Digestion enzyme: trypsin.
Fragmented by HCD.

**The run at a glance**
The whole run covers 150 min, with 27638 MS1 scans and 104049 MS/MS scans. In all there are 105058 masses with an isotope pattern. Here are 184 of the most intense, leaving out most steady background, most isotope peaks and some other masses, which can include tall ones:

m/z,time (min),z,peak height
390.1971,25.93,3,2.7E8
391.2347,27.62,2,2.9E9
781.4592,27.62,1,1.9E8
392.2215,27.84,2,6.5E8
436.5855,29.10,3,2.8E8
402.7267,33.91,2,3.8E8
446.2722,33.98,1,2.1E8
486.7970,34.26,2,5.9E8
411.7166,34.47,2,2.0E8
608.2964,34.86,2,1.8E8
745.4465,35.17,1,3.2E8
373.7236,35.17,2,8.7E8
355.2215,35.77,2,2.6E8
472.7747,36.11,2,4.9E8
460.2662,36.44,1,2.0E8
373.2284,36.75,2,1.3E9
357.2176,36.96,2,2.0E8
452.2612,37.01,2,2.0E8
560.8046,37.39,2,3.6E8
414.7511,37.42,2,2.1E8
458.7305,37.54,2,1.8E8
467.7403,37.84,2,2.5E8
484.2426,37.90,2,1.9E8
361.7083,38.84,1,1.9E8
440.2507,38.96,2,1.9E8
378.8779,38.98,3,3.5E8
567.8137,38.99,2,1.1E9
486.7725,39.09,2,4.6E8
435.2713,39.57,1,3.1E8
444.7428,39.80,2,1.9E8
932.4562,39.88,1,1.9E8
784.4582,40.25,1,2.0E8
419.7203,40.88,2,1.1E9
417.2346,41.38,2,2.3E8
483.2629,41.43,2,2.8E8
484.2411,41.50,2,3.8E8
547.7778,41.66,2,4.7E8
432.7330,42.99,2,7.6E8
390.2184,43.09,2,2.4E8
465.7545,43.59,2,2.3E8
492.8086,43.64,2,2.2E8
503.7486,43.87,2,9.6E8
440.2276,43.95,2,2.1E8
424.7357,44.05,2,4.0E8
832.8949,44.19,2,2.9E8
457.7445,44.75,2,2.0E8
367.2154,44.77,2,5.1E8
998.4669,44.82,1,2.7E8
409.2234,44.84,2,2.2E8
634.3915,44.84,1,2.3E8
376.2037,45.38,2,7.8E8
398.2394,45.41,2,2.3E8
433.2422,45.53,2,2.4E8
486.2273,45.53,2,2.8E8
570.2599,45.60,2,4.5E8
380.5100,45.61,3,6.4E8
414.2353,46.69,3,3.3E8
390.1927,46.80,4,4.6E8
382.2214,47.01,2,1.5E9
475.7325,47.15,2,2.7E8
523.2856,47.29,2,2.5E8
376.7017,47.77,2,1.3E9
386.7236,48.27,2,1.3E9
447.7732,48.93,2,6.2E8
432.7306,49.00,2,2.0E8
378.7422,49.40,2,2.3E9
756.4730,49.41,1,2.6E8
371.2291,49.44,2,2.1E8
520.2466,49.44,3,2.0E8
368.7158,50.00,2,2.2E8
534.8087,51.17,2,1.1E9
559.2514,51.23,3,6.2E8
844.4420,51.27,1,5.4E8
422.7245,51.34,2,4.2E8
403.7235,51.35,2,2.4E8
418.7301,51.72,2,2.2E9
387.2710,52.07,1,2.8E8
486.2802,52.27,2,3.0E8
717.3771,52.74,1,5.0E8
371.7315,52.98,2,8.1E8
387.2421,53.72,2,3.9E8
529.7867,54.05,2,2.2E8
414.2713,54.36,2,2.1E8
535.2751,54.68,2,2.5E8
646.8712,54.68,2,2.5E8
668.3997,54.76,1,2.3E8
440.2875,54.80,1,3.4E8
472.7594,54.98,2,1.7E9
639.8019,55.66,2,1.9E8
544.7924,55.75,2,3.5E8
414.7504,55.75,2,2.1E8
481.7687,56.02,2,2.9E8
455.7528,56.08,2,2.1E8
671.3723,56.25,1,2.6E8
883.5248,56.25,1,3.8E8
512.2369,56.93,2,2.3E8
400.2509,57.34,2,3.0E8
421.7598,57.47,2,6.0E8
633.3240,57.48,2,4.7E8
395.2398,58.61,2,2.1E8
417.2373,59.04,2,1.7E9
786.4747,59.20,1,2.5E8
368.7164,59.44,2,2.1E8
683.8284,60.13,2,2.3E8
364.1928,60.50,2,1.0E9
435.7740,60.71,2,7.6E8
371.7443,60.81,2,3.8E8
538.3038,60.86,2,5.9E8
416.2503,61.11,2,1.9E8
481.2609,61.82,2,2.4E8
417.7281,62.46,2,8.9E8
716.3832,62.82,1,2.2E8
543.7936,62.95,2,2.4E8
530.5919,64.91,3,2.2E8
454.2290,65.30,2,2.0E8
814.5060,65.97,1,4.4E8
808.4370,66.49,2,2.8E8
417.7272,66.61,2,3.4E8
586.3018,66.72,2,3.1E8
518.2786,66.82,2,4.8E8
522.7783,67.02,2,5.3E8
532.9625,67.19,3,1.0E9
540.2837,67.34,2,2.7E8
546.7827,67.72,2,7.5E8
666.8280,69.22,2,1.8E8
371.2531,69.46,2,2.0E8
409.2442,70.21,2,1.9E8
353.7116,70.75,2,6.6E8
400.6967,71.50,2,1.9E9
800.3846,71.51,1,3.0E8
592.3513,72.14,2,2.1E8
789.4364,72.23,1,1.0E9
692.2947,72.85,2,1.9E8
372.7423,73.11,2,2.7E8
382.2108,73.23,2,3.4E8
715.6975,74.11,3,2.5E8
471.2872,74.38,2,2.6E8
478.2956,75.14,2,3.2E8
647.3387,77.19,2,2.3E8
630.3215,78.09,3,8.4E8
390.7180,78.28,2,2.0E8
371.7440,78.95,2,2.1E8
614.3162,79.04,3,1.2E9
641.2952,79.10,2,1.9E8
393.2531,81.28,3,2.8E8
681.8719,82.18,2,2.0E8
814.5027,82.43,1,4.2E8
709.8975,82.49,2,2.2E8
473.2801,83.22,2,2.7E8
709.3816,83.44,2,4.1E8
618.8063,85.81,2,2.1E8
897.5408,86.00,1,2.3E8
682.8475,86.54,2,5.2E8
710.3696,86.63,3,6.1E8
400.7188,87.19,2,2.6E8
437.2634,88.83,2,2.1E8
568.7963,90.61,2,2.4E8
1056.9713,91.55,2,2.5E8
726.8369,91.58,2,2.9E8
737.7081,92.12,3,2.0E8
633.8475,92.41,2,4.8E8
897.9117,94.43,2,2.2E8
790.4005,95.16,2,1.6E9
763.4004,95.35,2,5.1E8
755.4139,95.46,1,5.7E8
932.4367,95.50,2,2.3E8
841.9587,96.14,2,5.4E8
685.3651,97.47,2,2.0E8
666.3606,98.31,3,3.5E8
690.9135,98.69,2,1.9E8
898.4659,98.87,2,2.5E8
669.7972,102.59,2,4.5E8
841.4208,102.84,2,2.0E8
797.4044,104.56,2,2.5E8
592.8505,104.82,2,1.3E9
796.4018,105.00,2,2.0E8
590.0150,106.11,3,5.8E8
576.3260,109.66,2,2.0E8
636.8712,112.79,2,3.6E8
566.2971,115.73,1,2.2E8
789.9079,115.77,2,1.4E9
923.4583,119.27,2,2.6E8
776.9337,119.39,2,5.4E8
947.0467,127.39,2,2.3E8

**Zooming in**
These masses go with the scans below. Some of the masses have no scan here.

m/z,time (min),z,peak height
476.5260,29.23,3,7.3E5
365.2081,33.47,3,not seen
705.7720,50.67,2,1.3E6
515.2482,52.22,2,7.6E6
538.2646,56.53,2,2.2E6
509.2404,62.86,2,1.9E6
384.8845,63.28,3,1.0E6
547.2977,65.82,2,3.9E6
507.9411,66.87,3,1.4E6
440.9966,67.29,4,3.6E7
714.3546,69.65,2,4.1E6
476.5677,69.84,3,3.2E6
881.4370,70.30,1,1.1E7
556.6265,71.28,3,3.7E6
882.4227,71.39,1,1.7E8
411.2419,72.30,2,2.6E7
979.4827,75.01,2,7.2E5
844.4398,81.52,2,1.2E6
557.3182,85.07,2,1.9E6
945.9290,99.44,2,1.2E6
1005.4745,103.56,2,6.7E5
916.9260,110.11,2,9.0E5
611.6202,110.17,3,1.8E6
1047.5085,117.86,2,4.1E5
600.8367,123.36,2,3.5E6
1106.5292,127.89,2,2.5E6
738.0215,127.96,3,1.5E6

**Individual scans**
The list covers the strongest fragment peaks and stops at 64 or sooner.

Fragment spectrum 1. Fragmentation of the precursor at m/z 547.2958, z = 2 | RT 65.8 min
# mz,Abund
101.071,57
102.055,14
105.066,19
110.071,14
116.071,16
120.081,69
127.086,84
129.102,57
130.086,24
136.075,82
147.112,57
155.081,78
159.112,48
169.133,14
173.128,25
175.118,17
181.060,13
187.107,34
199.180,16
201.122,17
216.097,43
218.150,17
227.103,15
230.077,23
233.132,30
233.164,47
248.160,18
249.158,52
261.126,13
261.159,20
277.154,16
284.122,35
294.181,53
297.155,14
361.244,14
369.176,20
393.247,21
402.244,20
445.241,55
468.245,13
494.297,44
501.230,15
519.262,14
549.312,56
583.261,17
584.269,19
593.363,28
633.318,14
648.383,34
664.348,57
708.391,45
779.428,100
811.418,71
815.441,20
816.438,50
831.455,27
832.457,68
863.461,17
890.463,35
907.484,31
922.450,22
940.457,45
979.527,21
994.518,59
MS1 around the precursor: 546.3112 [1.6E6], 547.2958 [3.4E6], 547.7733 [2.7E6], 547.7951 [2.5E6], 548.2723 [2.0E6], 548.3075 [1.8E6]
Match: VSQADVTVFK - 0.99
Fragment ions: y7+ 779.428; imm. F 120.081; y9+ 994.518; imm. Q 101.071; y1+ 147.112; y1-H2O+ 129.102; y8-H2O++ 445.241; y2+ 294.181; a2+ 159.112; y6+ 708.391; y4+ 494.297; y8-NH3+ 890.463; b2+ 187.107; y8+ 907.484; y5+ 593.363; y1-NH3+ 130.086; y3+ 393.247; b4-NH3+ 369.176; y2-NH3+ 277.154; b5+ 501.230; b3-H2O+ 297.155

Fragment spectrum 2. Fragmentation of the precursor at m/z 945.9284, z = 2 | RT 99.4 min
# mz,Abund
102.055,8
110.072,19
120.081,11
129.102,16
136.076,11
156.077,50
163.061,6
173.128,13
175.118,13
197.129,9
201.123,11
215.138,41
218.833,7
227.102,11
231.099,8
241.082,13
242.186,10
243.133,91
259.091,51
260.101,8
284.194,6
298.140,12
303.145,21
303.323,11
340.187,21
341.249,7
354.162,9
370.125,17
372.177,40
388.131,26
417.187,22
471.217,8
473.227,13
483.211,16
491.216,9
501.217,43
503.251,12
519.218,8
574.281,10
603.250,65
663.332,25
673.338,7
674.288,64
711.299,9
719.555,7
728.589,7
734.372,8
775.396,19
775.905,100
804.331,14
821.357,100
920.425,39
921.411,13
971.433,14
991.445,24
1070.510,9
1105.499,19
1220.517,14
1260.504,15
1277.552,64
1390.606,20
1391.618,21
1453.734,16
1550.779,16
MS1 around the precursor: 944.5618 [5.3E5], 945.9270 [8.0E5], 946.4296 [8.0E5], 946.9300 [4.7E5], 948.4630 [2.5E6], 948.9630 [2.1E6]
Match: IEEELGDNAVFAGENFH - 0.99
Fragment ions: y7+ 821.357; b2+ 243.133; y5+ 603.250; y12+ 1277.552; y6+ 674.288; int(EE) 259.091; y1+ 156.077; b4+ 501.217; a2+ 215.138; b3+ 372.177; y8+ 920.425; int(EEE) 388.131; y3+ 417.187; y2+ 303.145; imm. H 110.072; y10+ 1105.499; int(EEE-H2O) 370.125; b4-H2O+ 483.211; b9+ 971.433; y7-NH3+ 804.331; y11+ 1220.517; int(EE-H2O) 241.082; a4+ 473.227; imm. F 120.081; b3-H2O+ 354.162; b10+ 1070.510; imm. E 102.055; int(EE-CO) 231.099

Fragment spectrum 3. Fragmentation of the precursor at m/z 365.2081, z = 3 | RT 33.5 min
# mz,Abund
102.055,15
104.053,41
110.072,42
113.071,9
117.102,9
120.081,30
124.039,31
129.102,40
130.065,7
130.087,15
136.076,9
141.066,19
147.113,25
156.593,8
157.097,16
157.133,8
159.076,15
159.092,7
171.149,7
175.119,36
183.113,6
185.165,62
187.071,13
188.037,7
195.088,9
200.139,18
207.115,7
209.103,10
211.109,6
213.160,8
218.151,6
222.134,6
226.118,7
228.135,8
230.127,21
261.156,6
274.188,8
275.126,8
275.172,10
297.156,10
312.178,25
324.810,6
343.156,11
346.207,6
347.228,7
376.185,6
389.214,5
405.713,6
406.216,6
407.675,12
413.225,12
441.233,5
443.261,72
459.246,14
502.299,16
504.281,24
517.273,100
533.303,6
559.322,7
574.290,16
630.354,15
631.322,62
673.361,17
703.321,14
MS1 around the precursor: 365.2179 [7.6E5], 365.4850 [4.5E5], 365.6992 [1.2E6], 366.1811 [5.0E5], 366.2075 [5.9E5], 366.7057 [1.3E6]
Match: VIAHNGVEVR - 0.99
Fragment ions: a2+ 185.165; imm. H 110.072; y1+ 175.119; y6+ 673.361; y4+ 502.299; imm. E 102.055; y2+ 274.188; b2+ 213.160; y5+ 559.322; y7++ isotope 406.216; y7++ 405.713; y8++ 441.233

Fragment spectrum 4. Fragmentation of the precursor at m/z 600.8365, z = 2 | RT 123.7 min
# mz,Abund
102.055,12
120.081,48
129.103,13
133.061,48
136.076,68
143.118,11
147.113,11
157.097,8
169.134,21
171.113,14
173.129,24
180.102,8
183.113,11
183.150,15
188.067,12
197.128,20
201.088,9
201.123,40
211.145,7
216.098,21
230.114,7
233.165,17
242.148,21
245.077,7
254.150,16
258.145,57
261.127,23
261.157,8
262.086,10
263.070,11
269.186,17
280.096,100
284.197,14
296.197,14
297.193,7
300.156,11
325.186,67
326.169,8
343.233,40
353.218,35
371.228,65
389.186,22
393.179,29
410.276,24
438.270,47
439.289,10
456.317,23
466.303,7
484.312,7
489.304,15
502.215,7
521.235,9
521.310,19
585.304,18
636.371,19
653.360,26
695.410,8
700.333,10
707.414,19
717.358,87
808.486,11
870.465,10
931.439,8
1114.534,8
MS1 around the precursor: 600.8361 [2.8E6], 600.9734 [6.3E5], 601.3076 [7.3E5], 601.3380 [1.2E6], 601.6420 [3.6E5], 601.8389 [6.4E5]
Match: unassigned

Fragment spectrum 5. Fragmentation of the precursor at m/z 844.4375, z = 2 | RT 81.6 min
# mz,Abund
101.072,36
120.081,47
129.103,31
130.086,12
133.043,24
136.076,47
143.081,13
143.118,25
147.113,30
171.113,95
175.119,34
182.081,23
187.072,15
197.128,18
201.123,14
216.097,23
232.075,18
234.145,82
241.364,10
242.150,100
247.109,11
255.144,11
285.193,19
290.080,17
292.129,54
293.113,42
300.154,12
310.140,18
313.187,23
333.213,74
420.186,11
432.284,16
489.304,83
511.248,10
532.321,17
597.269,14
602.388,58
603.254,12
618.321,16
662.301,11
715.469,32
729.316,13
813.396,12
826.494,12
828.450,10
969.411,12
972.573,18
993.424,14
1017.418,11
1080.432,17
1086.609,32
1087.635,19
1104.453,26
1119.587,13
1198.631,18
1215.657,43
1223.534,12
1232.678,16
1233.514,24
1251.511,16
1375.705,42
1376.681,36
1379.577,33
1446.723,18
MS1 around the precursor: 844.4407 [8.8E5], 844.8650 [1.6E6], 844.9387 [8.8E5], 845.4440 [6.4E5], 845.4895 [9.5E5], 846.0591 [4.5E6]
Match: VAAAC(cam)ENEQLLGVVSK - 0.99
Fragment ions: b3+ 242.150; b2+ 171.113; y5+ 489.304; y2+ 234.145; y3+ 333.213; y6+ 602.388; y11+ 1215.657; imm. Q 101.072; y7+ 715.469; y10+ 1086.609; y1-H2O+ 129.103; y1+ 147.113; a2+ 143.118; imm. C(cam) 133.043; b4+ 313.187; a4+ 285.193; int(AC(cam)) 232.075; y9+ 972.573; y11-NH3+ 1198.631; y13+ 1446.723; int(C(cam)E) 290.080; y4+ 432.284; int(AA) 143.081; y1-NH3+ 130.086

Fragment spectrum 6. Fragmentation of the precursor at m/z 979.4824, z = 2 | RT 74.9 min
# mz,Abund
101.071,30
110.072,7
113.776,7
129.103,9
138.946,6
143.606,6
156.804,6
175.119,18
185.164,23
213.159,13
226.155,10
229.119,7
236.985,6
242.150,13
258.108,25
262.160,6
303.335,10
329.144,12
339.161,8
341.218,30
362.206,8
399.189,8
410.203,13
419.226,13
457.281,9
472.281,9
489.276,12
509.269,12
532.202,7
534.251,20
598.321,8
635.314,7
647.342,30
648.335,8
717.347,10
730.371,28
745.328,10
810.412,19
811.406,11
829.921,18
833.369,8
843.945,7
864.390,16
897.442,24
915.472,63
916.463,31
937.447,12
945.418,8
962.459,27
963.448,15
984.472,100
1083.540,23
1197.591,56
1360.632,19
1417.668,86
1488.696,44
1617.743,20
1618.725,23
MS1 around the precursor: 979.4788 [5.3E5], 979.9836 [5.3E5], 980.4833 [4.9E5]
Match: VLQEAGYNVSSYGTGSAVR - 0.99
Fragment ions: y10+ 984.472; y14+ 1417.668; y12+ 1197.591; y15+ 1488.696; y7+ 647.342; imm. Q 101.071; b3+ 341.218; int(QE) 258.108; y9+ 897.442; a2+ 185.164; y11+ 1083.540; y16+ 1617.743; y13+ 1360.632; y8+ 810.412; y1+ 175.119; int(LQ) 242.150; b2+ 213.159; y5+ 489.276; int(QEA) 329.144; b6+ 598.321

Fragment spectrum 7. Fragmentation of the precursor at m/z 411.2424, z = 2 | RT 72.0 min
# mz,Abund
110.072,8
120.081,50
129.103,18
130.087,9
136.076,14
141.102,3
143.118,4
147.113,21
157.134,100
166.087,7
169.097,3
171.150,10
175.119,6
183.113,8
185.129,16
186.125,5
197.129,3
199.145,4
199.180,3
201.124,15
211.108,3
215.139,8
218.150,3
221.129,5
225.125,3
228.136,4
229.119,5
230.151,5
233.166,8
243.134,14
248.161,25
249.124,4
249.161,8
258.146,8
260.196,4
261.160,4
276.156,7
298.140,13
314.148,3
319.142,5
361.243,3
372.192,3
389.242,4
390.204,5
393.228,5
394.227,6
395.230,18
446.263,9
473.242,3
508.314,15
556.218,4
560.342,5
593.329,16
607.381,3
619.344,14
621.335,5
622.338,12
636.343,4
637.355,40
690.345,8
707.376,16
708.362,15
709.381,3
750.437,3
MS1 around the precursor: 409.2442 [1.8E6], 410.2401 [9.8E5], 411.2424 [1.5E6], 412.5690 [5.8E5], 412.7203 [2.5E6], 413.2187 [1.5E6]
Match: unidentified

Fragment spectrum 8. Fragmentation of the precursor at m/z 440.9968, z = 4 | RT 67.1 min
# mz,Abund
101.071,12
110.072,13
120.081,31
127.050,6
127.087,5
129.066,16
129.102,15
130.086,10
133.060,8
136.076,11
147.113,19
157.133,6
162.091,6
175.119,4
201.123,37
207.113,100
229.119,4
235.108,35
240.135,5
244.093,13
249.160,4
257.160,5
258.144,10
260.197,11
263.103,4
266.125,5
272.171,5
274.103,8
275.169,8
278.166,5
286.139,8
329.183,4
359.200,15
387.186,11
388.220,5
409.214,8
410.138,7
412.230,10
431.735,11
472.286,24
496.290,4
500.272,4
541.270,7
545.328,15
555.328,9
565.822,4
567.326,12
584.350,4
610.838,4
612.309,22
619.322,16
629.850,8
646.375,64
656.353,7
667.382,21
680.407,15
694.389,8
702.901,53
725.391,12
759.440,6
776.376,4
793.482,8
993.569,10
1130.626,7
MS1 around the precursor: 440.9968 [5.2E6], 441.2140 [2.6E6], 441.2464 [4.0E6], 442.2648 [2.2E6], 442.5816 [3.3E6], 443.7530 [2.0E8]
Match: M(ox)LLSLQPFLQDAIQK - 0.60; or something else - 0.40
Fragment ions: imm. F 120.081; y1+ 147.113; y1-H2O+ 129.102; imm. Q 101.071; y2-NH3+ 258.144; y1-NH3+ 130.086; y12++ 694.389; y2+ 275.169; y2-H2O+ 257.160

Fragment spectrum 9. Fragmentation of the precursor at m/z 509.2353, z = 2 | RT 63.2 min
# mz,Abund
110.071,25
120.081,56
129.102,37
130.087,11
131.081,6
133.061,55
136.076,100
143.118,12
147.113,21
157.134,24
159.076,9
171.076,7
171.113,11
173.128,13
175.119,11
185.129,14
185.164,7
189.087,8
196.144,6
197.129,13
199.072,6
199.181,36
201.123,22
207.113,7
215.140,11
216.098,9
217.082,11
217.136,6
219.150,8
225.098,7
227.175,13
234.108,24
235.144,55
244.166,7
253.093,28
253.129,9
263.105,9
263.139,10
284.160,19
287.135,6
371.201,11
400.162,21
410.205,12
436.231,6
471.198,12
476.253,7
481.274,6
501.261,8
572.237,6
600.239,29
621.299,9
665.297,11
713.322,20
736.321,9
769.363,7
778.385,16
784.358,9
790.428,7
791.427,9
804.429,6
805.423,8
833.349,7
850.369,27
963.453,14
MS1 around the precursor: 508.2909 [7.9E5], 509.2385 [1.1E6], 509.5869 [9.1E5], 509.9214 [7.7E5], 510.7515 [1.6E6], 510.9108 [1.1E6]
Match: DHFAELATN - 0.99
Fragment ions: imm. F 120.081; y1+ 133.061; b5+ 600.239; b2+ 253.093; imm. H 110.071; y2+ 234.108; b3+ 400.162; b6+ 713.322; b4+ 471.198; y2-NH3+ 217.082; b7+ 784.358; y2-H2O+ 216.098; a2+ 225.098; y3-H2O+ 287.135

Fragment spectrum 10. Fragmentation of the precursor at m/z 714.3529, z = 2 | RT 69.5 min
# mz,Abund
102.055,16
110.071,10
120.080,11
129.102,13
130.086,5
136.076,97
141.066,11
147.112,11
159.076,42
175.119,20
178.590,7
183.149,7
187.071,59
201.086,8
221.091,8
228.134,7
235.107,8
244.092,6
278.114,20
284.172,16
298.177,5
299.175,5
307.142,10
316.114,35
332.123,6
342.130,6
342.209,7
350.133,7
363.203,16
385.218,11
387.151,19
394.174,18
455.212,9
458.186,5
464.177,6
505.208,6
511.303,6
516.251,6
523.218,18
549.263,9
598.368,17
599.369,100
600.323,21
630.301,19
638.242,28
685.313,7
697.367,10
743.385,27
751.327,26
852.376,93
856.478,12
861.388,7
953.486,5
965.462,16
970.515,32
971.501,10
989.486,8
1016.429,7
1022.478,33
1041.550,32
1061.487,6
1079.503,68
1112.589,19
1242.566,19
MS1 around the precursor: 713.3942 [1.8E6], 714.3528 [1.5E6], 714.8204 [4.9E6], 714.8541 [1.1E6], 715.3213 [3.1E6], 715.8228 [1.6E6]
Match: DAEAANLINMTHK - 0.99
Fragment ions: b2+ 187.071; a2+ 159.076; b3+ 316.114; y9+ 1041.550; y8+ 970.515; y6+ 743.385; y10+ 1112.589; b4+ 387.151; y5+ 630.301; y2+ 284.172; imm. E 102.055; y1-H2O+ 129.102; y7+ 856.478; y1+ 147.112; y3+ 385.218; imm. H 110.071; b7+ 685.313; y4+ 516.251; y8-NH3+ 953.486; b5+ 458.186; y1-NH3+ 130.086
Apparently also in the isolation window: GEYGGITLDESC(cam)K [z=2] - y2+ 307.142; b3+ 350.133; y3+ 394.174; b5+ 464.177; y4+ 523.218; y5+ 638.242; y6+ 751.327; y7+ 852.376; y8+ 965.462; y9+ 1022.478; y10+ 1079.503; y11+ 1242.566

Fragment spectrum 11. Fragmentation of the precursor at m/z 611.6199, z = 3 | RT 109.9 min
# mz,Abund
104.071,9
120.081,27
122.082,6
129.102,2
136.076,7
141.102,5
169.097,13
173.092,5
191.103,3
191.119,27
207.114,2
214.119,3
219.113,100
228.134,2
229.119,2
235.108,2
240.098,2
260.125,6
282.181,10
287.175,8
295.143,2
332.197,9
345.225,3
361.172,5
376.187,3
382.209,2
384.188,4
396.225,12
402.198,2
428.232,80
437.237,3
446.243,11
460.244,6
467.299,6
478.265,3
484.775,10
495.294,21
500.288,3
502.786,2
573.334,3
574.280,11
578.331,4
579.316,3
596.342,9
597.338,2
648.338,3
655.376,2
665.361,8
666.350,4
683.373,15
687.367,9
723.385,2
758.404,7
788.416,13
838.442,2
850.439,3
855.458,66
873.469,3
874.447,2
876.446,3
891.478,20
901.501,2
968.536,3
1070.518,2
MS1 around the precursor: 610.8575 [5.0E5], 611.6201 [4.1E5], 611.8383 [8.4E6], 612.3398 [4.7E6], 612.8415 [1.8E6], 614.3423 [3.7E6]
Match: EQFSDGVGYSW(kyn)IDGLR - 0.40; or something else - 0.60
Fragment ions: imm. F 120.081; y5++ 287.175; imm. Y 136.076; y4+ 460.244; y3+ 345.225; y5+ 573.334; y7+ 850.439; b2-H2O+ 240.098; y9+ 1070.518; y6++ 382.209

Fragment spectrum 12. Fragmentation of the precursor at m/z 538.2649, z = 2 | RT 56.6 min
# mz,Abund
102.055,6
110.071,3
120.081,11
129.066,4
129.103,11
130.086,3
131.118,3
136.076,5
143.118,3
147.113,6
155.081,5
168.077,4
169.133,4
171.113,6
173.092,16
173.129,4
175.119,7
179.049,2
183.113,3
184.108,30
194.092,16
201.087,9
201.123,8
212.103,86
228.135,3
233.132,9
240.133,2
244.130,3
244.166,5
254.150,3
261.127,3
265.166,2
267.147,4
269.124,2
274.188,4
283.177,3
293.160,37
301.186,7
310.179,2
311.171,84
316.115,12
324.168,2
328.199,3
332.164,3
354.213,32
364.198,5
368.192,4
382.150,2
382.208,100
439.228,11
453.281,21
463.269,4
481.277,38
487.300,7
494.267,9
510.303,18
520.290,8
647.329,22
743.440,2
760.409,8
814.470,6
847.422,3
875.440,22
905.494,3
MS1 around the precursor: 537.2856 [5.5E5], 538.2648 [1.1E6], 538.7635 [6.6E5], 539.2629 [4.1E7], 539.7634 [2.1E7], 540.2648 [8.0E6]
Match: AEDIC(cam)NVVR - 0.90
Fragment ions: y5+ 647.329; y7+ 875.440; a2+ 173.092; b3+ 316.115; b2+ 201.087; y6+ 760.409; y1+ 175.119; y4+ 487.300; imm. E 102.055; y2+ 274.188; y5++ 324.168

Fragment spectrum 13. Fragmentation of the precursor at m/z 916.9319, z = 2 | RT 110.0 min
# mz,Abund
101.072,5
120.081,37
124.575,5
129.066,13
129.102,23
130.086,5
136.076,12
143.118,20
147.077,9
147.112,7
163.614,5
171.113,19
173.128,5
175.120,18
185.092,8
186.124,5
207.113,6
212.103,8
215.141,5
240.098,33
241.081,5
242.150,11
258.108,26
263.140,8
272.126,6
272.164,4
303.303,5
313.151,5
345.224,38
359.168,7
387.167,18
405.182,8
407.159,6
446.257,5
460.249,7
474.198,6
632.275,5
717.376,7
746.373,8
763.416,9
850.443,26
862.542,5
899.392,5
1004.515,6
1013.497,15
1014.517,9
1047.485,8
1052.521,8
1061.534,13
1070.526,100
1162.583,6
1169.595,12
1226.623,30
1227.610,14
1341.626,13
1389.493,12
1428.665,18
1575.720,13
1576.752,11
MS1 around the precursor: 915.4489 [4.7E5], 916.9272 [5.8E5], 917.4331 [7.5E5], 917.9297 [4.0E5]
Match: EQFSDGVGYSW(kyn)IDGLR - 0.85; or something else - 0.15
Fragment ions: y9+ 1070.526; y3+ 345.224; imm. F 120.081; b2-H2O+ 240.098; y11+ 1226.623; y7+ 850.443; b2+ 258.108; int(GL-CO) 143.118; int(GL) 171.113; y13+ 1428.665; y1+ 175.120; b3-H2O+ 387.167; y8+ 1013.497; y14+ 1575.720; y12+ 1341.626; imm. Y 136.076; y10+ 1169.595; y6+ 763.416; y9-H2O+ 1052.521; b3+ 405.182; y6-NH3+ 746.373; y4+ 460.249; int(FSDG) 407.159; int(DGV) 272.126; b4-H2O+ 474.198; b2-NH3+ 241.081; imm. Q 101.072

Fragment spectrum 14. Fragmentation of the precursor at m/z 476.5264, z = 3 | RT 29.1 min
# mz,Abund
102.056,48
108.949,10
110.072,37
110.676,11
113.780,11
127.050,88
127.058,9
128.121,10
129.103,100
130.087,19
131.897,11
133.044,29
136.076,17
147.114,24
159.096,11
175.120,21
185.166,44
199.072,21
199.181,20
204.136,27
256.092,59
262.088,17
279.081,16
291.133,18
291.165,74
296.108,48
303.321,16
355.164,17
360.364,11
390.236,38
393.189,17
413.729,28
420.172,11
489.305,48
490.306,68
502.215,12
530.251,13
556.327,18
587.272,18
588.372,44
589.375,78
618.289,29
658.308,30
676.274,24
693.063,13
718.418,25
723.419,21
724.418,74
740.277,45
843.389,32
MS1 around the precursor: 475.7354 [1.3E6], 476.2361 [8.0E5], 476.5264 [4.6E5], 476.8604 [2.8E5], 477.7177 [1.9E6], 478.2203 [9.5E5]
Match: C(cam)YTC(cam)GQAGHMSR - 0.99
Fragment ions: a2+ 296.108; imm. H 110.072; y8+ 843.389; y6+ 658.308; a1+ 133.044; y1+ 175.120; y5+ 587.272; imm. Y 136.076; y3+ 393.189; y4+ 530.251; y9++ 502.215

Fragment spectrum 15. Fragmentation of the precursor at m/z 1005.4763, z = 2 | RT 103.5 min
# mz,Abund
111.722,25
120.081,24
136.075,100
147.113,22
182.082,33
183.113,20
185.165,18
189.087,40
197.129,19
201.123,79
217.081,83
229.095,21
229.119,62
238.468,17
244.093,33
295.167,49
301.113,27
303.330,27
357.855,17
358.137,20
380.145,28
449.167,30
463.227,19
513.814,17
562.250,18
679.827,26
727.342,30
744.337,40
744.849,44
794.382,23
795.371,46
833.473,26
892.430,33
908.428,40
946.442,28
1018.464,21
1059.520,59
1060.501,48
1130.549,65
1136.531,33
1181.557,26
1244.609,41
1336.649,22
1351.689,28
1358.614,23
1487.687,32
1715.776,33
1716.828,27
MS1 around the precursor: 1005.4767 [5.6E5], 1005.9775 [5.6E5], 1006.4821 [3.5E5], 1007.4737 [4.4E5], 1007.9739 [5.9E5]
Match: SEYSLTQHLANNEIDLY - 0.99
Fragment ions: imm. Y 136.075; b2+ 217.081; int(SL) 201.123; b10+ 1130.549; int(ID) 229.119; b9+ 1059.520; y2+ 295.167; b11+ 1244.609; a2+ 189.087; b13++ 744.337; y1+ 182.082; b15+ 1715.776; int(NE) 244.093; b13+ 1487.687; b4-H2O+ 449.167; b8+ 946.442; b3+ 380.145; b12++ 679.827; b12+ 1358.614; int(NN) 229.095; int(SL-H2O) 183.113; int(NNE) 358.137; b5-H2O+ 562.250

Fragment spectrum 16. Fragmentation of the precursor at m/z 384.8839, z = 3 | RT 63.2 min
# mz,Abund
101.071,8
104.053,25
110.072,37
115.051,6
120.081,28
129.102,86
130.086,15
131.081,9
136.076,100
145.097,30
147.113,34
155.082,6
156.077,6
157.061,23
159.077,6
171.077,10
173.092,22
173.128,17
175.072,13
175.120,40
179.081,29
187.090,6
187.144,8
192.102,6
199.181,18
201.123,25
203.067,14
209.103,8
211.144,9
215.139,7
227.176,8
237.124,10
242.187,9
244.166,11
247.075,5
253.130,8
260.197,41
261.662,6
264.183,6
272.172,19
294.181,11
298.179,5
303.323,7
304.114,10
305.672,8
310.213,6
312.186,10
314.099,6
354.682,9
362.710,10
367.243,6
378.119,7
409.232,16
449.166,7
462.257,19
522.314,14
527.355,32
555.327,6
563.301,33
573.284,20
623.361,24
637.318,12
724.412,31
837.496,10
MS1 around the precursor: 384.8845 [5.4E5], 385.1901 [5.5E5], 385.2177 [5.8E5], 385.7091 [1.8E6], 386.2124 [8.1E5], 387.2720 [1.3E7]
Match: SDILTTIHPR - 0.99
Fragment ions: y1+ 175.120; imm. H 110.072; y6+ 724.412; y5+ 623.361; y2+ 272.172; y3+ 409.232; y4+ 522.314; b2+ 203.067; a2+ 175.072; y7+ 837.496; y6++ 362.710; y5++ 312.186; y4++ 261.662

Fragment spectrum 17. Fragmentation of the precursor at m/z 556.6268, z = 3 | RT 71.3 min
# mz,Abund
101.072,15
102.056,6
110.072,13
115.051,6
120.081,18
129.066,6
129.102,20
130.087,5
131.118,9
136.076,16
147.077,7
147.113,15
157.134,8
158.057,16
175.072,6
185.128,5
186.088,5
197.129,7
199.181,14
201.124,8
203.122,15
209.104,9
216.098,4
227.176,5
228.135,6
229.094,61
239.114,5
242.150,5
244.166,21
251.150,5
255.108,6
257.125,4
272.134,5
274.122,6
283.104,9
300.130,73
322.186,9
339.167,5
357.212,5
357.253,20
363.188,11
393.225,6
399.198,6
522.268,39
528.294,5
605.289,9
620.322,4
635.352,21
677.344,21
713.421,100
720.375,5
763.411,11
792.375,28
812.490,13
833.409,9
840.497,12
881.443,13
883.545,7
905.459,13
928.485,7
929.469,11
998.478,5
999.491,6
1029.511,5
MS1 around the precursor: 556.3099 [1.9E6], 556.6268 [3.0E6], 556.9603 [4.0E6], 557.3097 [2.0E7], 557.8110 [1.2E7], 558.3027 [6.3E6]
Match: SSLLHTPVDLNNETK - 0.70; or something else - 0.30
Fragment ions: y1-H2O+ 129.102; y1+ 147.113; imm. H 110.072; y7+ 833.409; y5+ 605.289; a2+ 147.077; imm. E 102.056; b2+ 175.072; y1-NH3+ 130.087; y9+ 1029.511

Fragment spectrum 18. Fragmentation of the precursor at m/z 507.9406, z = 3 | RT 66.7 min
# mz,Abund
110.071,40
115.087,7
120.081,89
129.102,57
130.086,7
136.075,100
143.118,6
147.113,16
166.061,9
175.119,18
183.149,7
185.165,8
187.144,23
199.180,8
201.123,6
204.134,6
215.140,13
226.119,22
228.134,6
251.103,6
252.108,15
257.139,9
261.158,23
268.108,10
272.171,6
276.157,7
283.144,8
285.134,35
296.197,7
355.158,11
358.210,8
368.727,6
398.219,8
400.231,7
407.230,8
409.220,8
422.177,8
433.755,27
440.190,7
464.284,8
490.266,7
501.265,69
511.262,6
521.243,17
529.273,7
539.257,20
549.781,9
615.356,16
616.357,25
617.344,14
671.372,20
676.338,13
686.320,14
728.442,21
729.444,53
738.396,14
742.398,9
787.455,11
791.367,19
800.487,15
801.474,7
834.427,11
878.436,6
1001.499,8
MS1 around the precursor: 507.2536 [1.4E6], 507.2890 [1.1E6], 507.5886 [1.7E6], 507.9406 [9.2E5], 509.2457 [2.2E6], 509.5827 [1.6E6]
Match: TKPPPPLDFEQPR - 0.99
Fragment ions: imm. F 120.081; b5++ 261.158; y6+ 791.367; y1+ 175.119; y5+ 676.338; int(EQP) 355.158; y9++ 549.781; y8+ 1001.499; b4-NH3+ 407.230; y3+ 400.231; y4+ 529.273; y2+ 272.171; y4-H2O+ 511.262

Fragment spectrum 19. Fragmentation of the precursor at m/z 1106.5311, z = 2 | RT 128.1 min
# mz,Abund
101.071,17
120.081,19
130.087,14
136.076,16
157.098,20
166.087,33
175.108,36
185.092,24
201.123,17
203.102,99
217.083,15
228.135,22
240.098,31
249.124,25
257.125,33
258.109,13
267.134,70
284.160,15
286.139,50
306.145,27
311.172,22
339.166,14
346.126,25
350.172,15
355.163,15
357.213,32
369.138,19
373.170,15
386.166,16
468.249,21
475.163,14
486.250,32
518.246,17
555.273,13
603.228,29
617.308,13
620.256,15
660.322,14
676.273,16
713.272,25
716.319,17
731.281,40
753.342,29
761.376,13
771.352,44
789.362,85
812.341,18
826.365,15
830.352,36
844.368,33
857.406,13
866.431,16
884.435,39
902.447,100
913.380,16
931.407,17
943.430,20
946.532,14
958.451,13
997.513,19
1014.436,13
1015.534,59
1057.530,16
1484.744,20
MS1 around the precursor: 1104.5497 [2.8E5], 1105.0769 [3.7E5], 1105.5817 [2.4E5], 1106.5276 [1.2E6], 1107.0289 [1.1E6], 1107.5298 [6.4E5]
Match: IGDVTSSEIISEEEQQVTTF - 0.90
Fragment ions: b9+ 902.447; b8+ 789.362; y2+ 267.134; b10+ 1015.534; b3+ 286.139; b8-H2O+ 771.352; b9-H2O+ 884.435; y1+ 166.087; b5+ 486.250; int(SEE) 346.126; y2-H2O+ 249.124; b5-H2O+ 468.249; imm. F 120.081; b10-H2O+ 997.513; imm. Q 101.071; int(EQQ) 386.166; int(GDVT) 373.170; y3-H2O+ 350.172; b7+ 660.322; b6-H2O+ 555.273

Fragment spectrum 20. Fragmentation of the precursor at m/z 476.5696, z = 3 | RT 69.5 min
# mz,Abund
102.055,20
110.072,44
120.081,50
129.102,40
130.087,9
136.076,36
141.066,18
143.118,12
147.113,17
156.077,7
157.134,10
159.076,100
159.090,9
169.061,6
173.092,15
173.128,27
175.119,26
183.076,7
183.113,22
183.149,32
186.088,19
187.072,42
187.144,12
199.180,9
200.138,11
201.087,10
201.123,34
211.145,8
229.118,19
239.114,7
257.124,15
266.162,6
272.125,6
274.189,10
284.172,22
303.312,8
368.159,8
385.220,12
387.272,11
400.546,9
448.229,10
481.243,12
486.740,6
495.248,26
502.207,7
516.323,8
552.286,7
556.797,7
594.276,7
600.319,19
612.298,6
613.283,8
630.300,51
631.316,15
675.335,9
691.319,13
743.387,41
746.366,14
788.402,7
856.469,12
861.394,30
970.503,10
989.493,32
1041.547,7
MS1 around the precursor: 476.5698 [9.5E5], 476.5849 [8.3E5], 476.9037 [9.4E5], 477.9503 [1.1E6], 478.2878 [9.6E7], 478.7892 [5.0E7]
Same neutral mass as scan 10, in a different charge state and at about the same time. Recurring here: scan 10's y1+, y2+, y3+, y5+, y6+, y7+, y8+ and y9+.
Match: DAEAANLINMTHK - 0.99
Fragment ions: a2+ 159.076; y5+ 630.300; imm. H 110.072; b2+ 187.072; y6+ 743.387; y1-H2O+ 129.102; y2+ 284.172; imm. E 102.055; y1+ 147.113; int(AAN) 257.124; y3+ 385.220; y7+ 856.469; y8+ 970.503; y1-NH3+ 130.087; y5-NH3+ 613.283; y10++ 556.797; y9+ 1041.547; y2-H2O+ 266.162; b2-H2O+ 169.061; y5-H2O+ 612.298; int(AEA) 272.125

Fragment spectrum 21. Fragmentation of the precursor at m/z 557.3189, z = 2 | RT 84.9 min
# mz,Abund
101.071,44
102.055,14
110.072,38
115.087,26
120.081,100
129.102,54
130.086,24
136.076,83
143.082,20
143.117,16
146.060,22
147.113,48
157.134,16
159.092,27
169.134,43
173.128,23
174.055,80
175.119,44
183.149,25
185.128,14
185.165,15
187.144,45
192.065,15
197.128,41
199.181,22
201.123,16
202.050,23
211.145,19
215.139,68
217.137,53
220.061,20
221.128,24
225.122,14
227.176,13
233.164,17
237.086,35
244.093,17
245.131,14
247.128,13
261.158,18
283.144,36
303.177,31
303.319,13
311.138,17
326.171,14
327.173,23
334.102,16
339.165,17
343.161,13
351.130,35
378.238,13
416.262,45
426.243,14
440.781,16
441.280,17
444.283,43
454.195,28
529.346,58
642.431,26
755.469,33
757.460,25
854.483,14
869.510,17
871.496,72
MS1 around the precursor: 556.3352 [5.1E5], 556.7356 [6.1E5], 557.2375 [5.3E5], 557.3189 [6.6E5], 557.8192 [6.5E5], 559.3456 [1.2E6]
Match: ELNDLLIQR - 0.99
Fragment ions: y7+ 871.496; a2+ 215.139; y4+ 529.346; y3+ 416.262; y1+ 175.119; imm. Q 101.071; y2+ 303.177; b4-H2O+ 454.195; y5+ 642.431; y6+ 757.460; b3-H2O+ 339.165; b2-H2O+ 225.122; a1+ 102.055; int(LND) 343.161

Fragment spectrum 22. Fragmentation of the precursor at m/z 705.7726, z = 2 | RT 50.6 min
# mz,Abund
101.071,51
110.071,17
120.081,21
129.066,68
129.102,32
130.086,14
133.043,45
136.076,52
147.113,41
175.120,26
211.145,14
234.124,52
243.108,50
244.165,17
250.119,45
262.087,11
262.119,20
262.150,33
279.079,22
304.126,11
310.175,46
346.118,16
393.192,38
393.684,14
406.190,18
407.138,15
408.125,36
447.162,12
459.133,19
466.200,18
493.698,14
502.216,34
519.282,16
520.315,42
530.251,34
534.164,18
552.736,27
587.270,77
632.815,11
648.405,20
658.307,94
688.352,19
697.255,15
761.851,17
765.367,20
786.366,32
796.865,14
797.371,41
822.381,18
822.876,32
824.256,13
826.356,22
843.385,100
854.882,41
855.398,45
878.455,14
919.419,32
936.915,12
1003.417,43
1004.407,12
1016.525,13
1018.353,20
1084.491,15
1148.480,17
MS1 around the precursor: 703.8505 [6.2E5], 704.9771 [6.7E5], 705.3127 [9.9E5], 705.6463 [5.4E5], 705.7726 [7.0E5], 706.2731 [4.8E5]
Against scan 14, this peptide measures about 17.03 Da lighter. Recurring here: scan 14's y1+, y3+, y4+, y5+, y6+, y8+ and y9++.
Match: C(pyrocam)YTC(cam)GQAGHMSR - 0.75; or something else - 0.25
Fragment ions: y8+ 843.385; y6+ 658.307; y5+ 587.270; int(AG) 129.066; imm. Y 136.076; imm. Q 101.071; imm. C(cam) 133.043; y9+ 1003.417; y3+ 393.192; b3+ 408.125; y9++ 502.216; y4+ 530.251; y2+ 262.150; y7+ 786.366; y10++ 552.736; y1+ 175.120; y8-NH3+ 826.356; a2+ 279.079; b9+ 1018.353; imm. H 110.071; int(C(cam)GQ) 346.118; parent-NH3++ 697.255; y7++ 393.684; y9-NH3++ 493.698; b7+ 824.256; int(TC(cam)GQ) 447.162; int(TC(cam)) 262.087

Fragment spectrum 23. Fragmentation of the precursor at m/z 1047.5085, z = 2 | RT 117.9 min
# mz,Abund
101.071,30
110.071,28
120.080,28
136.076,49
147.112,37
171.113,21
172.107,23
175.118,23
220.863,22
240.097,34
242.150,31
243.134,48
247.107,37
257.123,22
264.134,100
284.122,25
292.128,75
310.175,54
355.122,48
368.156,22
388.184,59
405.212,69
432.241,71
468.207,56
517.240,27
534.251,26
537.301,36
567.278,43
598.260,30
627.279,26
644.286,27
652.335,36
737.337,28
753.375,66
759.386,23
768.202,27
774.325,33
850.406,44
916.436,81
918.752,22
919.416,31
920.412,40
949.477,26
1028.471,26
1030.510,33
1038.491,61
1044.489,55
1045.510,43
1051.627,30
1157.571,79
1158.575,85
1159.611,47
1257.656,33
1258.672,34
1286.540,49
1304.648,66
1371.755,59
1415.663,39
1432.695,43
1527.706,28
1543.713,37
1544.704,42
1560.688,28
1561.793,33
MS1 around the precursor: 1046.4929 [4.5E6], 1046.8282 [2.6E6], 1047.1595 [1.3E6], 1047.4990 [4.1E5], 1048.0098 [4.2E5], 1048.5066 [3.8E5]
Match: QYLEQQFLQYTDNLYK - 0.99
Fragment ions: a2+ 264.134; y9+ isotope 1158.575; y7+ 916.436; y9+ 1157.571; b2+ 292.128; b3+ 405.212; y10+ 1304.648; y6+ 753.375; b3-NH3+ 388.184; y8+ 1044.489; y2+ 310.175; imm. Y 136.076; int(LE) 243.134; y11+ 1432.695; b7-NH3+ 920.412; y1+ 147.112; y4+ 537.301; int(LQ) 242.150; a1+ 101.071; imm. F 120.080; b4+ 534.251; int(QQ) 257.123

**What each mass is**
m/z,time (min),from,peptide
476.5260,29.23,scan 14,C(cam)YTC(cam)GQAGHMSR
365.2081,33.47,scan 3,VIAHNGVEVR
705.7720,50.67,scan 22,C(pyrocam)YTC(cam)GQAGHMSR (uncertain)
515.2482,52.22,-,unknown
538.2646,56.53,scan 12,AEDIC(cam)NVVR
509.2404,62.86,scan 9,DHFAELATN
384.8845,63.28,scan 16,SDILTTIHPR
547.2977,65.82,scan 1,VSQADVTVFK
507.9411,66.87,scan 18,TKPPPPLDFEQPR
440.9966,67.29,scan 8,M(ox)LLSLQPFLQDAIQK (uncertain)
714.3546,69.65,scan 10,DAEAANLINMTHK
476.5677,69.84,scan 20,DAEAANLINMTHK
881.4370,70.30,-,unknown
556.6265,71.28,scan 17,SSLLHTPVDLNNETK (uncertain)
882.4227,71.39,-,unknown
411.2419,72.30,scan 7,unknown
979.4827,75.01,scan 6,VLQEAGYNVSSYGTGSAVR
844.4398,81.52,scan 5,VAAAC(cam)ENEQLLGVVSK
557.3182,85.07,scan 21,ELNDLLIQR
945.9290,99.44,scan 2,IEEELGDNAVFAGENFH
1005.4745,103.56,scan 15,SEYSLTQHLANNEIDLY
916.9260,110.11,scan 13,EQFSDGVGYSW(kyn)IDGLR
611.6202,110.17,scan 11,EQFSDGVGYSW(kyn)IDGLR (only a guess)
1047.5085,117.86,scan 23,QYLEQQFLQYTDNLYK
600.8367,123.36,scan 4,unknown
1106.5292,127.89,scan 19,IGDVTSSEIISEEEQQVTTF
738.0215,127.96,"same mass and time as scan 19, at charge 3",IGDVTSSEIISEEEQQVTTF